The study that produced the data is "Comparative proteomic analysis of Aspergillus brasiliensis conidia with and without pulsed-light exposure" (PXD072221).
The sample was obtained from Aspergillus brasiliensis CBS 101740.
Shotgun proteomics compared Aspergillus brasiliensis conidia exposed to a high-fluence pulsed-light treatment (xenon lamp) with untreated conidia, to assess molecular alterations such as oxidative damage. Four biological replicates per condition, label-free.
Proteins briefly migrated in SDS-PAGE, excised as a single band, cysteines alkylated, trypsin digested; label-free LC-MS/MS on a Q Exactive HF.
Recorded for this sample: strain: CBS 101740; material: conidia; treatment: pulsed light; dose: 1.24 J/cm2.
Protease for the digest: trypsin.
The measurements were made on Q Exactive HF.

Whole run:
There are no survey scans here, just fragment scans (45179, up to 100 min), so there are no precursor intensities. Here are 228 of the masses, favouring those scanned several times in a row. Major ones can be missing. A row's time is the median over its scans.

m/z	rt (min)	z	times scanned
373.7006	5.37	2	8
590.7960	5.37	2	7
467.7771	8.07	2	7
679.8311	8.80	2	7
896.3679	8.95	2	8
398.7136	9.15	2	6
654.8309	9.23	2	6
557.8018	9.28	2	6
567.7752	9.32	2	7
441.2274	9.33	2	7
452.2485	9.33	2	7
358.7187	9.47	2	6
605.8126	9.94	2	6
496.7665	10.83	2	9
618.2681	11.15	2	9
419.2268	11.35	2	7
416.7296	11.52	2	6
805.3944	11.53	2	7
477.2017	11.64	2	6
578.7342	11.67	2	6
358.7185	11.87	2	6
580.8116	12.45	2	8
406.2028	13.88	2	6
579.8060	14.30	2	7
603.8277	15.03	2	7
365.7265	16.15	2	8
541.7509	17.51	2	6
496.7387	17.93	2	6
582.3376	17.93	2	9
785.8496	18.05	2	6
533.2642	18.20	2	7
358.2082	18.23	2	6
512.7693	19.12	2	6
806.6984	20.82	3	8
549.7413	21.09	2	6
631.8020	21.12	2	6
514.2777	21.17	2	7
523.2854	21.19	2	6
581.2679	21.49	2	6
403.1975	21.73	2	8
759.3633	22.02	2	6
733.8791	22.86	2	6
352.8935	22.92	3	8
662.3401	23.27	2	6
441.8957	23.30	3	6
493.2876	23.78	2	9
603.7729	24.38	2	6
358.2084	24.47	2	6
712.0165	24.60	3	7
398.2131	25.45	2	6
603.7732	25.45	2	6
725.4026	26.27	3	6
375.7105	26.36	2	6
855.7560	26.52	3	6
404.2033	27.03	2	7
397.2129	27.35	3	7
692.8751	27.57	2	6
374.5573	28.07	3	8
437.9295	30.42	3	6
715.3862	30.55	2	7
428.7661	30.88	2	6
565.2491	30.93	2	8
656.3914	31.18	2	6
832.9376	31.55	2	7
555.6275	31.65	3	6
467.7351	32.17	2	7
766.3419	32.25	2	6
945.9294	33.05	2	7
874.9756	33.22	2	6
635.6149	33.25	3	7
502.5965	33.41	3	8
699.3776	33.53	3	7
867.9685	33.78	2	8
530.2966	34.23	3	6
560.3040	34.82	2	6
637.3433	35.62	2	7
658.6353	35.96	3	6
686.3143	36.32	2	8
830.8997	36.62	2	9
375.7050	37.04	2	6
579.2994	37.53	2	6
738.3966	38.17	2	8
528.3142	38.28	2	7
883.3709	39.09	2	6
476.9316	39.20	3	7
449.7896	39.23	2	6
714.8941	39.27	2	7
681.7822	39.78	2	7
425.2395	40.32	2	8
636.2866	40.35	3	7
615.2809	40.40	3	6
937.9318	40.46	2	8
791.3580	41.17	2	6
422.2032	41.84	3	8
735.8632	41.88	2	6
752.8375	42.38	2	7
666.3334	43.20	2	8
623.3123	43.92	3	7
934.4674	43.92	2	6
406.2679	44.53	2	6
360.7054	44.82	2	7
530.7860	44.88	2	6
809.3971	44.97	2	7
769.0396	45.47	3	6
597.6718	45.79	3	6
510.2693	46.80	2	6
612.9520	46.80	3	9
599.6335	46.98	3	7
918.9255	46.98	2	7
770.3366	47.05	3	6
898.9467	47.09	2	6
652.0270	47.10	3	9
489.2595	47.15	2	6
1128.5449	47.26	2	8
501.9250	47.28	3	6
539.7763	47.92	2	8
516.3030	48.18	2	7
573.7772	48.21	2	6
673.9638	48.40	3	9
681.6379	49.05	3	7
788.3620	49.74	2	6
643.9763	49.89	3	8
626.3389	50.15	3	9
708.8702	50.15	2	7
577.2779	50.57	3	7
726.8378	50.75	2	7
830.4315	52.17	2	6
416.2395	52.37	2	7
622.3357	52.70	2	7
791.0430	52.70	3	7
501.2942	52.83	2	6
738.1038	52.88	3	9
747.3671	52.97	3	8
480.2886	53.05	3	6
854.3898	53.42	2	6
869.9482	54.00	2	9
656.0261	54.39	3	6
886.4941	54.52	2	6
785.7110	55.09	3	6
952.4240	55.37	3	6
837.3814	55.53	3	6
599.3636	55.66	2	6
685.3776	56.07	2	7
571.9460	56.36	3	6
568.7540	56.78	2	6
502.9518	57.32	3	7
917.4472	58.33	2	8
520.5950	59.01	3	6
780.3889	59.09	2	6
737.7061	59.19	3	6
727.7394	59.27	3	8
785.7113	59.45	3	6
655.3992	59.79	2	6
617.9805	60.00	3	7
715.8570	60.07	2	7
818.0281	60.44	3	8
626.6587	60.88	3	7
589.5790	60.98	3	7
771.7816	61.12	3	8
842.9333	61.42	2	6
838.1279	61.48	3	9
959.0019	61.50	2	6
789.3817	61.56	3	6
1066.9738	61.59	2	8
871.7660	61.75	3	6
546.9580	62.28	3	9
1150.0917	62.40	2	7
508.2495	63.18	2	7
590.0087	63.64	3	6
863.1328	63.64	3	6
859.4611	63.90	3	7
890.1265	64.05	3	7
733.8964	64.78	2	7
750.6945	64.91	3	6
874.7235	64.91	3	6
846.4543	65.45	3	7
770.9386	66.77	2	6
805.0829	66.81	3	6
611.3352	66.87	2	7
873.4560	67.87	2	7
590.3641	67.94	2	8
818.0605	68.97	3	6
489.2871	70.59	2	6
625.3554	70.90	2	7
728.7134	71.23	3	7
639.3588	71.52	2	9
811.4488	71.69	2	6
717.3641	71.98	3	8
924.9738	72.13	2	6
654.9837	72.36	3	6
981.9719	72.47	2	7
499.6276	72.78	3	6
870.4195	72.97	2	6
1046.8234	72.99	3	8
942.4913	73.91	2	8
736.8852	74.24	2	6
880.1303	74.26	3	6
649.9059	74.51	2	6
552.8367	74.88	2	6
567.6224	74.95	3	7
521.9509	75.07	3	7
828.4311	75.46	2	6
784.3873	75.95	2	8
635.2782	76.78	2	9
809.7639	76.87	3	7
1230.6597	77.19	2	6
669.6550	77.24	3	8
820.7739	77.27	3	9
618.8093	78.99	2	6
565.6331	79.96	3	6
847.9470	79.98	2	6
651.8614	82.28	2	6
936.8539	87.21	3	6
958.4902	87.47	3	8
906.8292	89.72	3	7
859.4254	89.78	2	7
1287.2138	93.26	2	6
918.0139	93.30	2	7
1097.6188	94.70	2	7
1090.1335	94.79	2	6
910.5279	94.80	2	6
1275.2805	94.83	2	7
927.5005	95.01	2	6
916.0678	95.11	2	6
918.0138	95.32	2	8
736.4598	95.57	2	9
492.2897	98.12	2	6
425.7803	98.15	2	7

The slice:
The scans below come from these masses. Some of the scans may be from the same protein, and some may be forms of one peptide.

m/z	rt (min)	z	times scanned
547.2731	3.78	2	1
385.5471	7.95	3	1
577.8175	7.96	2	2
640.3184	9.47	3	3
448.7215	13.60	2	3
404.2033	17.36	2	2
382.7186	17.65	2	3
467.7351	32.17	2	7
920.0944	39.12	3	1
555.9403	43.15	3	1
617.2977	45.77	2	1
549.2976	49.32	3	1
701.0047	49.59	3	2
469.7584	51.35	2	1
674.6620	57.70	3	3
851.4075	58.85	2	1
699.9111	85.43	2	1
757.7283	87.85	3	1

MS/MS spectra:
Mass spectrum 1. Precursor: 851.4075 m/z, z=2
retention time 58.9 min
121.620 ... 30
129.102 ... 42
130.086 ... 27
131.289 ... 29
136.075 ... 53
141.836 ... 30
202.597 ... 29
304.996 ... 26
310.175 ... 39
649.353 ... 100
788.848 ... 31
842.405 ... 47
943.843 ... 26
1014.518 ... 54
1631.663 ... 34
Hits:
#1 ELGDC[Carbamidomethyl]IHLDPELYK - 60%
Fragment assignments: 310.175: y2 | 649.353: y5 | 1014.518: y8 | 129.102: y1-H2O | 130.086: y1-NH3 | 842.405: p-H2O++ | 136.075: Imm-Y

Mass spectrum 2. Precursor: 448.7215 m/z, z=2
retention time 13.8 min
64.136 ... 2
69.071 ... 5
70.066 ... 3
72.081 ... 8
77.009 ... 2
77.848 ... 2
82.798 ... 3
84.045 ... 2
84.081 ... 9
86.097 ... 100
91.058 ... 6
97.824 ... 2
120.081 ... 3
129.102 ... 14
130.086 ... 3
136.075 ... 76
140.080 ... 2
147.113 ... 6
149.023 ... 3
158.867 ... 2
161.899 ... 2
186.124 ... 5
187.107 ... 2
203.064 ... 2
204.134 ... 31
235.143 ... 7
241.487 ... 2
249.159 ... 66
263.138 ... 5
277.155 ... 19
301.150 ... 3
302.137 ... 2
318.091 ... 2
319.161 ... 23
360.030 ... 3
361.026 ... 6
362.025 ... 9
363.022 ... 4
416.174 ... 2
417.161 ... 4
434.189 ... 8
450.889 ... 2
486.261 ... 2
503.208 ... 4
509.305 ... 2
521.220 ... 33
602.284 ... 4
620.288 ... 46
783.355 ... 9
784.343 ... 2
Hits:
#1 DSDYVLGK - 85%
Fragment assignments: 147.113: y1 | 204.134: y2 | 203.064: b2 | 318.091: b3 | 129.102: y1-H2O | 130.086: y1-NH3 | 186.124: y2-H2O | 187.107: y2-NH3 | 235.143: YV-CO internal | 263.138: YV internal | 72.081: Imm-V | 84.081: Imm-K-NH3 | 86.097: Imm-L/I | 136.075: Imm-Y

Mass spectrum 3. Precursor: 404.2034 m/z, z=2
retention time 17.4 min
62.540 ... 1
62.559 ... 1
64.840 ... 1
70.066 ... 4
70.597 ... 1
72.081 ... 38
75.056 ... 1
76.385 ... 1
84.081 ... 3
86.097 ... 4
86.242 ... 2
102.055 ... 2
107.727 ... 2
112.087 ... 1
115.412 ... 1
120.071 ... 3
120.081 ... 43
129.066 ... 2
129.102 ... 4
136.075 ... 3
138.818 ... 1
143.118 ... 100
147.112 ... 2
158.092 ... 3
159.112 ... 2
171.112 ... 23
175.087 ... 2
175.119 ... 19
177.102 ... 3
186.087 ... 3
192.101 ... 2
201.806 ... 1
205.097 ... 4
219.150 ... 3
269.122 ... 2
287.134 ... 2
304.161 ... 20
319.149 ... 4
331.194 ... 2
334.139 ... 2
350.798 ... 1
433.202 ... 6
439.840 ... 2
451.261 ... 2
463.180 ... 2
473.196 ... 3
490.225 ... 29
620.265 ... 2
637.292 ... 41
Hits:
#1 AVFGEER - 99%
Fragment assignments: 175.119: y1 | 304.161: y2 | 433.202: y3 | 490.225: y4 | 637.292: y5 | 319.149: y5++ | 171.112: b2 | 158.092: y1-NH3 | 287.134: y2-NH3 | 473.196: y4-NH3 | 620.265: y5-NH3 | 143.118: a2 | 177.102: FG-CO internal | 205.097: FG internal | 334.139: FGE internal | 463.180: FGEE internal | 72.081: Imm-V | 102.055: Imm-E | 112.087: Imm-R-NH3 | 120.081: Imm-F

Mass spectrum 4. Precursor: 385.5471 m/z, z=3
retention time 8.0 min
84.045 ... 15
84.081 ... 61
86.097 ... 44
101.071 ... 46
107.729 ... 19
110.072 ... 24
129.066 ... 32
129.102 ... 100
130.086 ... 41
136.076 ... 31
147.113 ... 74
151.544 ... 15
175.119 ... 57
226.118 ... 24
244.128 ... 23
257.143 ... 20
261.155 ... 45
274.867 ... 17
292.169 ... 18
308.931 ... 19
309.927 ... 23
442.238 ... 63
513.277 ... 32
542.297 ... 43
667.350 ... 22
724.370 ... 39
Hits:
#1 AGLRDPGQVNK - 99%
Fragment assignments: 147.113: y1 | 261.155: y2 | 542.297: y10++ | 129.066: b2 | 513.277: b5 | 257.143: b5++ | 667.350: b7 | 129.102: y1-H2O | 130.086: y1-NH3 | 244.128: y2-NH3 | 101.071: a2 | 442.238: GLRD internal | 84.045: Imm-Q-NH3 | 84.081: Imm-K-NH3 | 86.097: Imm-L/I

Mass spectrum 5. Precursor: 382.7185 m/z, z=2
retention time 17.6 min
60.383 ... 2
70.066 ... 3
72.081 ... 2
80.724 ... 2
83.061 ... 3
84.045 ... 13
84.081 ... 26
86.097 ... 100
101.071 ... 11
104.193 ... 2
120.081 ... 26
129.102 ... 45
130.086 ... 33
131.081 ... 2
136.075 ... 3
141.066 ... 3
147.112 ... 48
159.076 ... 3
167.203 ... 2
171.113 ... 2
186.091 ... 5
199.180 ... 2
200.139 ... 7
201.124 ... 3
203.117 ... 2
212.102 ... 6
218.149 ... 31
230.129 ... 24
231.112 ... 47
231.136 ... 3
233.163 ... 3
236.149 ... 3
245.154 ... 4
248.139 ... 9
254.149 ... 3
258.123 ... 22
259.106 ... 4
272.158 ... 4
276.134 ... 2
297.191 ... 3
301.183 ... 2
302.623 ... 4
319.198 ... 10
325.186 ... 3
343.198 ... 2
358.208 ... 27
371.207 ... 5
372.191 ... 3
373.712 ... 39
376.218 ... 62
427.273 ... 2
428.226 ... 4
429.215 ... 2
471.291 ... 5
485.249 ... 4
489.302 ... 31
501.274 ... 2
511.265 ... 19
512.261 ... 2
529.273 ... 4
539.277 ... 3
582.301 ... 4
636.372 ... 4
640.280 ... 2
Hits:
#1 QFLGTAK - 99%
Fragment assignments: 147.112: y1 | 218.149: y2 | 319.198: y3 | 376.218: y4 | 489.302: y5 | 245.154: y5++ | 636.372: y6 | 276.134: b2 | 129.102: y1-H2O | 130.086: y1-NH3 | 200.139: y2-H2O | 201.124: y2-NH3 | 301.183: y3-H2O | 358.208: y4-H2O | 471.291: y5-H2O | 236.149: y5-H2O++ | 258.123: b2-H2O | 259.106: b2-NH3 | 371.207: b3-H2O | 372.191: b3-NH3 | 428.226: b4-H2O | 429.215: b4-NH3 | 529.273: b5-H2O | 101.071: a1 | 248.139: a2 | 373.712: p-H2O++ | 131.081: GT-CO internal | 141.066: GT-H2O internal | 159.076: GT internal | 171.113: LG internal | 254.149: LGT-H2O internal | 272.158: LGT internal | 343.198: LGTA internal | 84.045: Imm-Q-NH3 | 84.081: Imm-K-NH3 | 86.097: Imm-L/I | 120.081: Imm-F

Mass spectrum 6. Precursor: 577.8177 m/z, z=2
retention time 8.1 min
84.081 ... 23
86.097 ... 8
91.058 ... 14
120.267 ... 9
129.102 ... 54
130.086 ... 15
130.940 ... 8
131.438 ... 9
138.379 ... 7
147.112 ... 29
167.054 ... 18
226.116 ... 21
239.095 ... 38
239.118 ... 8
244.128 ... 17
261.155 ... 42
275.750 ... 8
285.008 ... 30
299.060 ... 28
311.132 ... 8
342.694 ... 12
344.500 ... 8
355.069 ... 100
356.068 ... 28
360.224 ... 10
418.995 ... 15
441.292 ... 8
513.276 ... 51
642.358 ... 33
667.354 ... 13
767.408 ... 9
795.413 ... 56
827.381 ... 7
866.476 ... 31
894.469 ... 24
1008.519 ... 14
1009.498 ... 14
The same neutral mass as scan 4, in a different charge state and at about the same time. Recurring here: that scan's b5, b7, y1 and y2.
Hits:
#1 AGLRDPGQVNK - 99%
Fragment assignments: 147.112: y1 | 261.155: y2 | 360.224: y3 | 642.358: y6 | 513.276: b5 | 667.354: b7 | 795.413: b8 | 894.469: b9 | 1008.519: b10 | 129.102: y1-H2O | 130.086: y1-NH3 | 244.128: y2-NH3 | 767.408: a8 | 866.476: a9 | 84.081: Imm-K-NH3 | 86.097: Imm-L/I

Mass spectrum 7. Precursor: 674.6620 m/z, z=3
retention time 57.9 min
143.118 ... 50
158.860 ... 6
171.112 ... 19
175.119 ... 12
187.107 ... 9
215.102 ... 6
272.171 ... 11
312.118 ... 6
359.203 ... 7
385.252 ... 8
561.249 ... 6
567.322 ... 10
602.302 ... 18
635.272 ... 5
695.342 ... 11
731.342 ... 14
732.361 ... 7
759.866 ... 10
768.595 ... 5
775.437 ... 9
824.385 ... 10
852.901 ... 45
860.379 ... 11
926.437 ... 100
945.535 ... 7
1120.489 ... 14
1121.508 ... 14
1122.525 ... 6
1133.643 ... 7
Compared with scan 3, the neutral mass is about 1214.57 Da heavier. The peaks in common include scan 3's b2 and y1. Shifted by that mass, divided by the ion's charge: that scan's y5++ to 926.437 (y15++ here).
Hits:
#1 AVFGEERLPYEEGWSPR - 99%
Fragment assignments: 175.119: y1 | 272.171: y2 | 359.203: y3 | 602.302: y5 | 731.342: y6 | 860.379: y7 | 1120.489: y9 | 695.342: y11++ | 759.866: y12++ | 824.385: y13++ | 852.901: y14++ | 926.437: y15++ | 171.112: b2 | 143.118: a2

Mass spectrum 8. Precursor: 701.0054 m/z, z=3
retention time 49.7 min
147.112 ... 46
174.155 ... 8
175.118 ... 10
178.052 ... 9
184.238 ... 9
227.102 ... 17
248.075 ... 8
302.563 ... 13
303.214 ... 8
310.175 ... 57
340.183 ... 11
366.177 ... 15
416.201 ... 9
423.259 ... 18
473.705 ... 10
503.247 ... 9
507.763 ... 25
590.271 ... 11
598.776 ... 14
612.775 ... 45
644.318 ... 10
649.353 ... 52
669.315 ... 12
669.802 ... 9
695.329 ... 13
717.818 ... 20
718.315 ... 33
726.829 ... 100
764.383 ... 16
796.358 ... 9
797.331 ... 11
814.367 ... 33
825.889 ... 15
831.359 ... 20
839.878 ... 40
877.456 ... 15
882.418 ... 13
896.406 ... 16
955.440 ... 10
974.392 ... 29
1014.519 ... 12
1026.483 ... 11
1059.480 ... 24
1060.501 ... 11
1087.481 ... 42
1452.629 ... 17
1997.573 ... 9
Hits:
#1 QDRELGDC[Carbamidomethyl]IHLDPELYK - 99%
Fragment assignments: 147.112: y1 | 310.175: y2 | 423.259: y3 | 649.353: y5 | 764.383: y6 | 877.456: y7 | 1014.519: y8 | 507.763: y8++ | 644.318: y10++ | 814.367: b7 | 974.392: b8 | 1087.481: b9 | 612.775: b10++ | 669.315: b11++ | 1452.629: b12 | 726.829: b12++ | 839.878: b14++ | 896.406: b15++ | 796.358: b7-H2O | 797.331: b7-NH3 | 717.818: b12-H2O++ | 718.315: b12-NH3++ | 831.359: b14-NH3++ | 1059.480: a9 | 695.329: p-NH3+++ | 227.102: PE internal | 340.183: PEL internal | 366.177: HLD internal | 503.247: PELY internal

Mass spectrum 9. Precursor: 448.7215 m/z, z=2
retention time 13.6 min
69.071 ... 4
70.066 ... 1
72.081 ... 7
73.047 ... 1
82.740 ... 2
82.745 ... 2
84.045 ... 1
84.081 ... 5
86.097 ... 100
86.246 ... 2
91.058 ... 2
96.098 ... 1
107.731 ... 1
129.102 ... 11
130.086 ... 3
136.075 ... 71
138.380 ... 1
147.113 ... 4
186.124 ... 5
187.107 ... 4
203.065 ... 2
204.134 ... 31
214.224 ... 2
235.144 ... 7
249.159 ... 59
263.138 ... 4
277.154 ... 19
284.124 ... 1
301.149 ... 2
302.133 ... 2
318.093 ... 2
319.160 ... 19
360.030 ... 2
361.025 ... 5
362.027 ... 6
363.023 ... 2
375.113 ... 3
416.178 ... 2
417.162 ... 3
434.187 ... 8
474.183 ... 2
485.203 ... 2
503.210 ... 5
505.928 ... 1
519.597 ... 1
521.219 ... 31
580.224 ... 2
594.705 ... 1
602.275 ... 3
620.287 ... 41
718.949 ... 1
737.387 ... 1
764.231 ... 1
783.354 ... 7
Same precursor as scan 2 and at about the same time. Recurring here: scan 2's b2, b3, y1 and y2.
Hits:
#1 DSDYVLGK - 95%
Fragment assignments: 147.113: y1 | 204.134: y2 | 203.065: b2 | 318.093: b3 | 580.224: b5 | 129.102: y1-H2O | 130.086: y1-NH3 | 186.124: y2-H2O | 187.107: y2-NH3 | 235.144: YV-CO internal | 263.138: YV internal | 72.081: Imm-V | 84.081: Imm-K-NH3 | 86.097: Imm-L/I | 136.075: Imm-Y

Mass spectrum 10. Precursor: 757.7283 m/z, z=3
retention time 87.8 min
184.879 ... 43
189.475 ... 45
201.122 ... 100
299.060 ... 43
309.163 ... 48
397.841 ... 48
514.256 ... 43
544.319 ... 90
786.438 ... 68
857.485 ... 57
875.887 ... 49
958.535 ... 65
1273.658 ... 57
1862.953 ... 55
Hits:
#1 EVDVAPTWVSEVTAELGAQLR as its M+1 isotope - 90%
Fragment assignments: 544.319: y5 | 786.438: y7 | 857.485: y8 | 958.535: y9 | 1273.658: y12 | 514.256: b5 | 201.122: a2

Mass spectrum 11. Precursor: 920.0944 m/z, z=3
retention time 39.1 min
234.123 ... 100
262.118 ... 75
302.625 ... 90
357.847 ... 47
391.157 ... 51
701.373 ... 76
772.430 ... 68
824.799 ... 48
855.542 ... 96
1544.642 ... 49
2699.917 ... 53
Hits:
#1 NFEGYSEESEEQDKAAVAAPTQEVK as its M+2 isotope - 60%
Fragment assignments: 701.373: y6 | 772.430: y7 | 262.118: b2 | 391.157: b3 | 234.123: a2

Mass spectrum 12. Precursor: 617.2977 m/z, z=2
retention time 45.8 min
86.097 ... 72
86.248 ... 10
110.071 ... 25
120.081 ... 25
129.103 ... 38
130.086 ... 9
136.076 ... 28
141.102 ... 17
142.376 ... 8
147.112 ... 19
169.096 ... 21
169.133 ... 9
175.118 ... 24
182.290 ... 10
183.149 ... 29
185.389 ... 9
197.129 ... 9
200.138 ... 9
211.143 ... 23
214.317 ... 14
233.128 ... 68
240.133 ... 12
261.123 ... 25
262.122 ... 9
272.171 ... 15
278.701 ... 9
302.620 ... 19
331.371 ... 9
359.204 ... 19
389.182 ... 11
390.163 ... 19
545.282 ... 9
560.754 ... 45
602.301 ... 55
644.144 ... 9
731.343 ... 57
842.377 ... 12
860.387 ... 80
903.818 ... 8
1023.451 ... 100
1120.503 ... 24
Relative to scan 7, this peptide measures about 788.38 Da lighter. Recurring here: scan 7's y1, y2, y3, y5, y6, y7 and y9.
Hits:
#1 LPYEEGWSPR - 99%
Fragment assignments: 175.118: y1 | 272.171: y2 | 359.204: y3 | 545.282: y4 | 602.301: y5 | 731.343: y6 | 860.387: y7 | 1023.451: y8 | 1120.503: y9 | 560.754: y9++ | 211.143: b2 | 842.377: y7-H2O | 183.149: a2 | 233.128: PY-CO internal | 261.123: PY internal | 390.163: PYE internal | 86.097: Imm-L/I | 136.076: Imm-Y

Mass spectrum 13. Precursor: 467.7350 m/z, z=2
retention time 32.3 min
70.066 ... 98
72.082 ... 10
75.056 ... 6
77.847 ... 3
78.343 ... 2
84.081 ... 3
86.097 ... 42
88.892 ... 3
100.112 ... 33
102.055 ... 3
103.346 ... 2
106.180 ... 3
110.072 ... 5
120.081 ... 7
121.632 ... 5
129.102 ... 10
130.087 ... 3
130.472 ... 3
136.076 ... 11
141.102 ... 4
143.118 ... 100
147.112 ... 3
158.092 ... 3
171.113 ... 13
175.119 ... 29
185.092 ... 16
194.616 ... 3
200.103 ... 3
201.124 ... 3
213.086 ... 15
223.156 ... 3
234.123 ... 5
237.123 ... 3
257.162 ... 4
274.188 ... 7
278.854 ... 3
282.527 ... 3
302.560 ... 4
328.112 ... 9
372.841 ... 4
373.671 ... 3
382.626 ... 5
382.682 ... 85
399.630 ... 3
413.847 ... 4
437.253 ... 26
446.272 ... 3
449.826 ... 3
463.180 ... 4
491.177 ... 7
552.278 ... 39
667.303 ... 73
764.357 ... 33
Hits:
#1 GIPDDYVR - 99%
Fragment assignments: 175.119: y1 | 274.188: y2 | 437.253: y3 | 552.278: y4 | 667.303: y5 | 764.357: y6 | 382.682: y6++ | 171.113: b2 | 158.092: y1-NH3 | 257.162: y2-NH3 | 143.118: a2 | 185.092: PD-CO internal | 213.086: PD internal | 328.112: PDD internal | 491.177: PDDY internal | 70.066: Imm-P | 72.082: Imm-V | 86.097: Imm-L/I | 136.076: Imm-Y

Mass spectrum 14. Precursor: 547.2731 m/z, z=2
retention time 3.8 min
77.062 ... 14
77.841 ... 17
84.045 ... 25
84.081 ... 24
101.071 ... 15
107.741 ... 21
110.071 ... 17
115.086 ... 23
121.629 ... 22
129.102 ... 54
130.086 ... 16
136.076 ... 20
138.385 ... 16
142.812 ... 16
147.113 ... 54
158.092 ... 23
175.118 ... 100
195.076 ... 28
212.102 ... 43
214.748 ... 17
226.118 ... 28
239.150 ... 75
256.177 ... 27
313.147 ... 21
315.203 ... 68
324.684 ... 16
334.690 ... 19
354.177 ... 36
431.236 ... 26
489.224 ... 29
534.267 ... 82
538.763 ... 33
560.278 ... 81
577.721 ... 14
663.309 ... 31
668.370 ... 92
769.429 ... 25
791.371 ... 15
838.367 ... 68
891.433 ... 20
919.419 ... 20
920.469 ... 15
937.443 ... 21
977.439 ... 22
Hits:
#1 VRYDEQQR - 99%
Fragment assignments: 175.118: y1 | 431.236: y3 | 560.278: y4 | 838.367: y6 | 256.177: b2 | 534.267: b4 | 663.309: b5 | 791.371: b6 | 919.419: b7 | 158.092: y1-NH3 | 977.439: y7-NH3 | 489.224: y7-NH3++ | 239.150: b2-NH3 | 891.433: a7 | 538.763: p-NH3++ | 84.045: Imm-E-H2O | 101.071: Imm-Q | 136.076: Imm-Y

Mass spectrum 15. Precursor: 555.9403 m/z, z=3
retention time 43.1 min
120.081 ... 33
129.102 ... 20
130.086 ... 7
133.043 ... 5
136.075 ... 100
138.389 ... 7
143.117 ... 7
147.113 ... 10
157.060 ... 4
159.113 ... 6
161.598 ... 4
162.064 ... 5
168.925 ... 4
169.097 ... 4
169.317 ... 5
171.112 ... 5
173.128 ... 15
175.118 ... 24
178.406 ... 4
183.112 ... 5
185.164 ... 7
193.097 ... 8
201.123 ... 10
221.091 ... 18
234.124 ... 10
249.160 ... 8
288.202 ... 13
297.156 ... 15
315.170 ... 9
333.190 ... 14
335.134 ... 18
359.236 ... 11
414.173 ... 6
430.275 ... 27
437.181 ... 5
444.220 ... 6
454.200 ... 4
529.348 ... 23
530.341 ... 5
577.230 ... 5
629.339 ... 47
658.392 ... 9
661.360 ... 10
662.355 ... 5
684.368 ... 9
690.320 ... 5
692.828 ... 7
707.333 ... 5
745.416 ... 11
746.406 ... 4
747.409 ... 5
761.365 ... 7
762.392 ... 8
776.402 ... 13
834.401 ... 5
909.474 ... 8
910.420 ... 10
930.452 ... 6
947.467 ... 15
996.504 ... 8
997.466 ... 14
Hits:
#1 FEHYIAC[Carbamidomethyl]SEVAALR - 99%
Fragment assignments: 175.118: y1 | 288.202: y2 | 359.236: y3 | 430.275: y4 | 529.348: y5 | 658.392: y6 | 745.416: y7 | 414.173: b3 | 577.230: b4 | 690.320: b5 | 761.365: b6 | 444.220: y8-H2O++ | 120.081: Imm-F | 133.043: Imm-C(cam) | 136.075: Imm-Y

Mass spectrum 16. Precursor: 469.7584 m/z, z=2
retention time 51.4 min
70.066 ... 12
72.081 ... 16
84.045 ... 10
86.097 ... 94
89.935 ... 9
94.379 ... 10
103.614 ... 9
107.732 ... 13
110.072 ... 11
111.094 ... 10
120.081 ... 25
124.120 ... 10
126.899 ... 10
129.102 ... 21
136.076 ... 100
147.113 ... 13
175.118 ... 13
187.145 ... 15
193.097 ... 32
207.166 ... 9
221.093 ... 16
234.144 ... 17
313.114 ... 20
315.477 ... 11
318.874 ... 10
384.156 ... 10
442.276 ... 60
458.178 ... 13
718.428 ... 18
Hits:
#1 GYYIPGLR - 90%
Fragment assignments: 175.118: y1 | 442.276: y4 | 718.428: y6 | 221.093: b2 | 384.156: b3 | 193.097: a2 | 70.066: Imm-P | 86.097: Imm-L/I | 136.076: Imm-Y

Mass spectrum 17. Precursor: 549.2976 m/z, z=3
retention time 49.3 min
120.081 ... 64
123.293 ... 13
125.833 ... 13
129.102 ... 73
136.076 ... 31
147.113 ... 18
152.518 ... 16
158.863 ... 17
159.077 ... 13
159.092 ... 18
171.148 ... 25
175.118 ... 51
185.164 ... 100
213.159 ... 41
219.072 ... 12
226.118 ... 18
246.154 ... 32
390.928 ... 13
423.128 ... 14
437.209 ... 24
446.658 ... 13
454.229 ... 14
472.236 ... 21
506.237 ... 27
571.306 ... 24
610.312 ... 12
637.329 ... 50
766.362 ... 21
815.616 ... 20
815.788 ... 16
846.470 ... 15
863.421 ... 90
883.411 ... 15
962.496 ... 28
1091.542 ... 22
Hits:
#1 LVVDKEVPETVFDR - 99%
Fragment assignments: 175.118: y1 | 437.209: y3 | 637.329: y5 | 766.362: y6 | 863.421: y7 | 962.496: y8 | 1091.542: y9 | 610.312: y10++ | 213.159: b2 | 185.164: a2 | 472.236: VDKE internal | 120.081: Imm-F

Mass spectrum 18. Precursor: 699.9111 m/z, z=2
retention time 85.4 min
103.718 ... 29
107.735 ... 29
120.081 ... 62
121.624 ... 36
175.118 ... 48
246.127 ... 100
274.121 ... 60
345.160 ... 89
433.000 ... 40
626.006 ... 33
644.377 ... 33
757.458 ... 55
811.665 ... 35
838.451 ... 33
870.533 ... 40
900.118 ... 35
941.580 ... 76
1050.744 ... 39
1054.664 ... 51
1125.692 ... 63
Hits:
#1 C[Carbamidomethyl]LALAILGEIGLR - 99%
Fragment assignments: 175.118: y1 | 644.377: y6 | 757.458: y7 | 870.533: y8 | 941.580: y9 | 1054.664: y10 | 1125.692: y11 | 274.121: b2 | 345.160: b3 | 246.127: a2

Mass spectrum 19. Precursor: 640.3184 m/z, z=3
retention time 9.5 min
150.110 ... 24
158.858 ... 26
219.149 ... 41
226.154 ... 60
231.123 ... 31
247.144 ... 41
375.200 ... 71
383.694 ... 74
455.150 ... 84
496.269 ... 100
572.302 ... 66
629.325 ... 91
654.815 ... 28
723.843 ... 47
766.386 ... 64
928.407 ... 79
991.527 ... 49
Hits:
#1 VFQVHSDDPKHGPPGSSK - 90%
Fragment assignments: 572.302: y6 | 629.325: y7 | 766.386: y8 | 383.694: y8++ | 991.527: y10 | 496.269: y10++ | 654.815: y13++ | 247.144: b2 | 375.200: b3 | 928.407: b8 | 219.149: a2 | 226.154: PK internal | 455.150: HSDD internal

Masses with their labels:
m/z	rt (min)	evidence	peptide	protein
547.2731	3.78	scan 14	VRYDEQQR	Heme haloperoxidase family profile domain-containing protein (A0A1L9UVW2)
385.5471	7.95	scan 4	AGLRDPGQVNK	Heme haloperoxidase family profile domain-containing protein (A0A1L9UVW2)
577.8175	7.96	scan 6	AGLRDPGQVNK	Heme haloperoxidase family profile domain-containing protein (A0A1L9UVW2)
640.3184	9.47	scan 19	VFQVHSDDPKHGPPGSSK	Heme haloperoxidase family profile domain-containing protein (A0A1L9UVW2)
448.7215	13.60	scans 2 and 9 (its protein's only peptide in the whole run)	DSDYVLGK	ABC transporter domain-containing protein (A0A1L9U8Z7) (rests on one peptide)
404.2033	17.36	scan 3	AVFGEER	Heme haloperoxidase family profile domain-containing protein (A0A1L9UVW2)
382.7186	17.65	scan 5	QFLGTAK	Heme haloperoxidase family profile domain-containing protein (A0A1L9UVW2)
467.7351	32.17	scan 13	GIPDDYVR	Heme haloperoxidase family profile domain-containing protein (A0A1L9UVW2)
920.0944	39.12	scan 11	NFEGYSEESEEQDKAAVAAPTQEVK as its M+2 isotope (uncertain)	leucine--tRNA ligase (A0A1L9UNT7), if the peptide is right
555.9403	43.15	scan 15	FEHYIAC[Carbamidomethyl]SEVAALR	Heme haloperoxidase family profile domain-containing protein (A0A1L9UVW2)
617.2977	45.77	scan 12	LPYEEGWSPR	Heme haloperoxidase family profile domain-containing protein (A0A1L9UVW2)
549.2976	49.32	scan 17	LVVDKEVPETVFDR	leucine--tRNA ligase (A0A1L9UNT7)
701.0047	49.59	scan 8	QDRELGDC[Carbamidomethyl]IHLDPELYK	Heme haloperoxidase family profile domain-containing protein (A0A1L9UVW2)
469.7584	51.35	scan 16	GYYIPGLR	a variant or close relative of Pyruvate dehydrogenase E1 component subunit alpha (A0A1L9UMV6)
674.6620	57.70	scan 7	AVFGEERLPYEEGWSPR	Heme haloperoxidase family profile domain-containing protein (A0A1L9UVW2)
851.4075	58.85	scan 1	ELGDC[Carbamidomethyl]IHLDPELYK (uncertain)	Heme haloperoxidase family profile domain-containing protein (A0A1L9UVW2), if the peptide is right
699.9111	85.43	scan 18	C[Carbamidomethyl]LALAILGEIGLR	TATA-binding protein interacting (TIP20) domain-containing protein (A0A1L9V0S9)
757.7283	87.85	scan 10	EVDVAPTWVSEVTAELGAQLR as its M+1 isotope	TATA-binding protein interacting (TIP20) domain-containing protein (A0A1L9V0S9)

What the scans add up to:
- Scans 3, 4, 5, 6, 7, 8, 12, 13, 14, 15 and 19: 10 peptides of Heme haloperoxidase family profile domain-containing protein (ASPBRDRAFT_192007, A0A1L9UVW2). These scans cover residues 65-93, 119-142, 157-164, 174-187 and 197-221 of its 244 residues. Scan 1 may belong here too.
- Scans 10 and 18: 2 peptides of TATA-binding protein interacting (TIP20) domain-containing protein (ASPBRDRAFT_111874, A0A1L9V0S9). These scans cover residues 467-487 and 650-662 of its 1035 residues.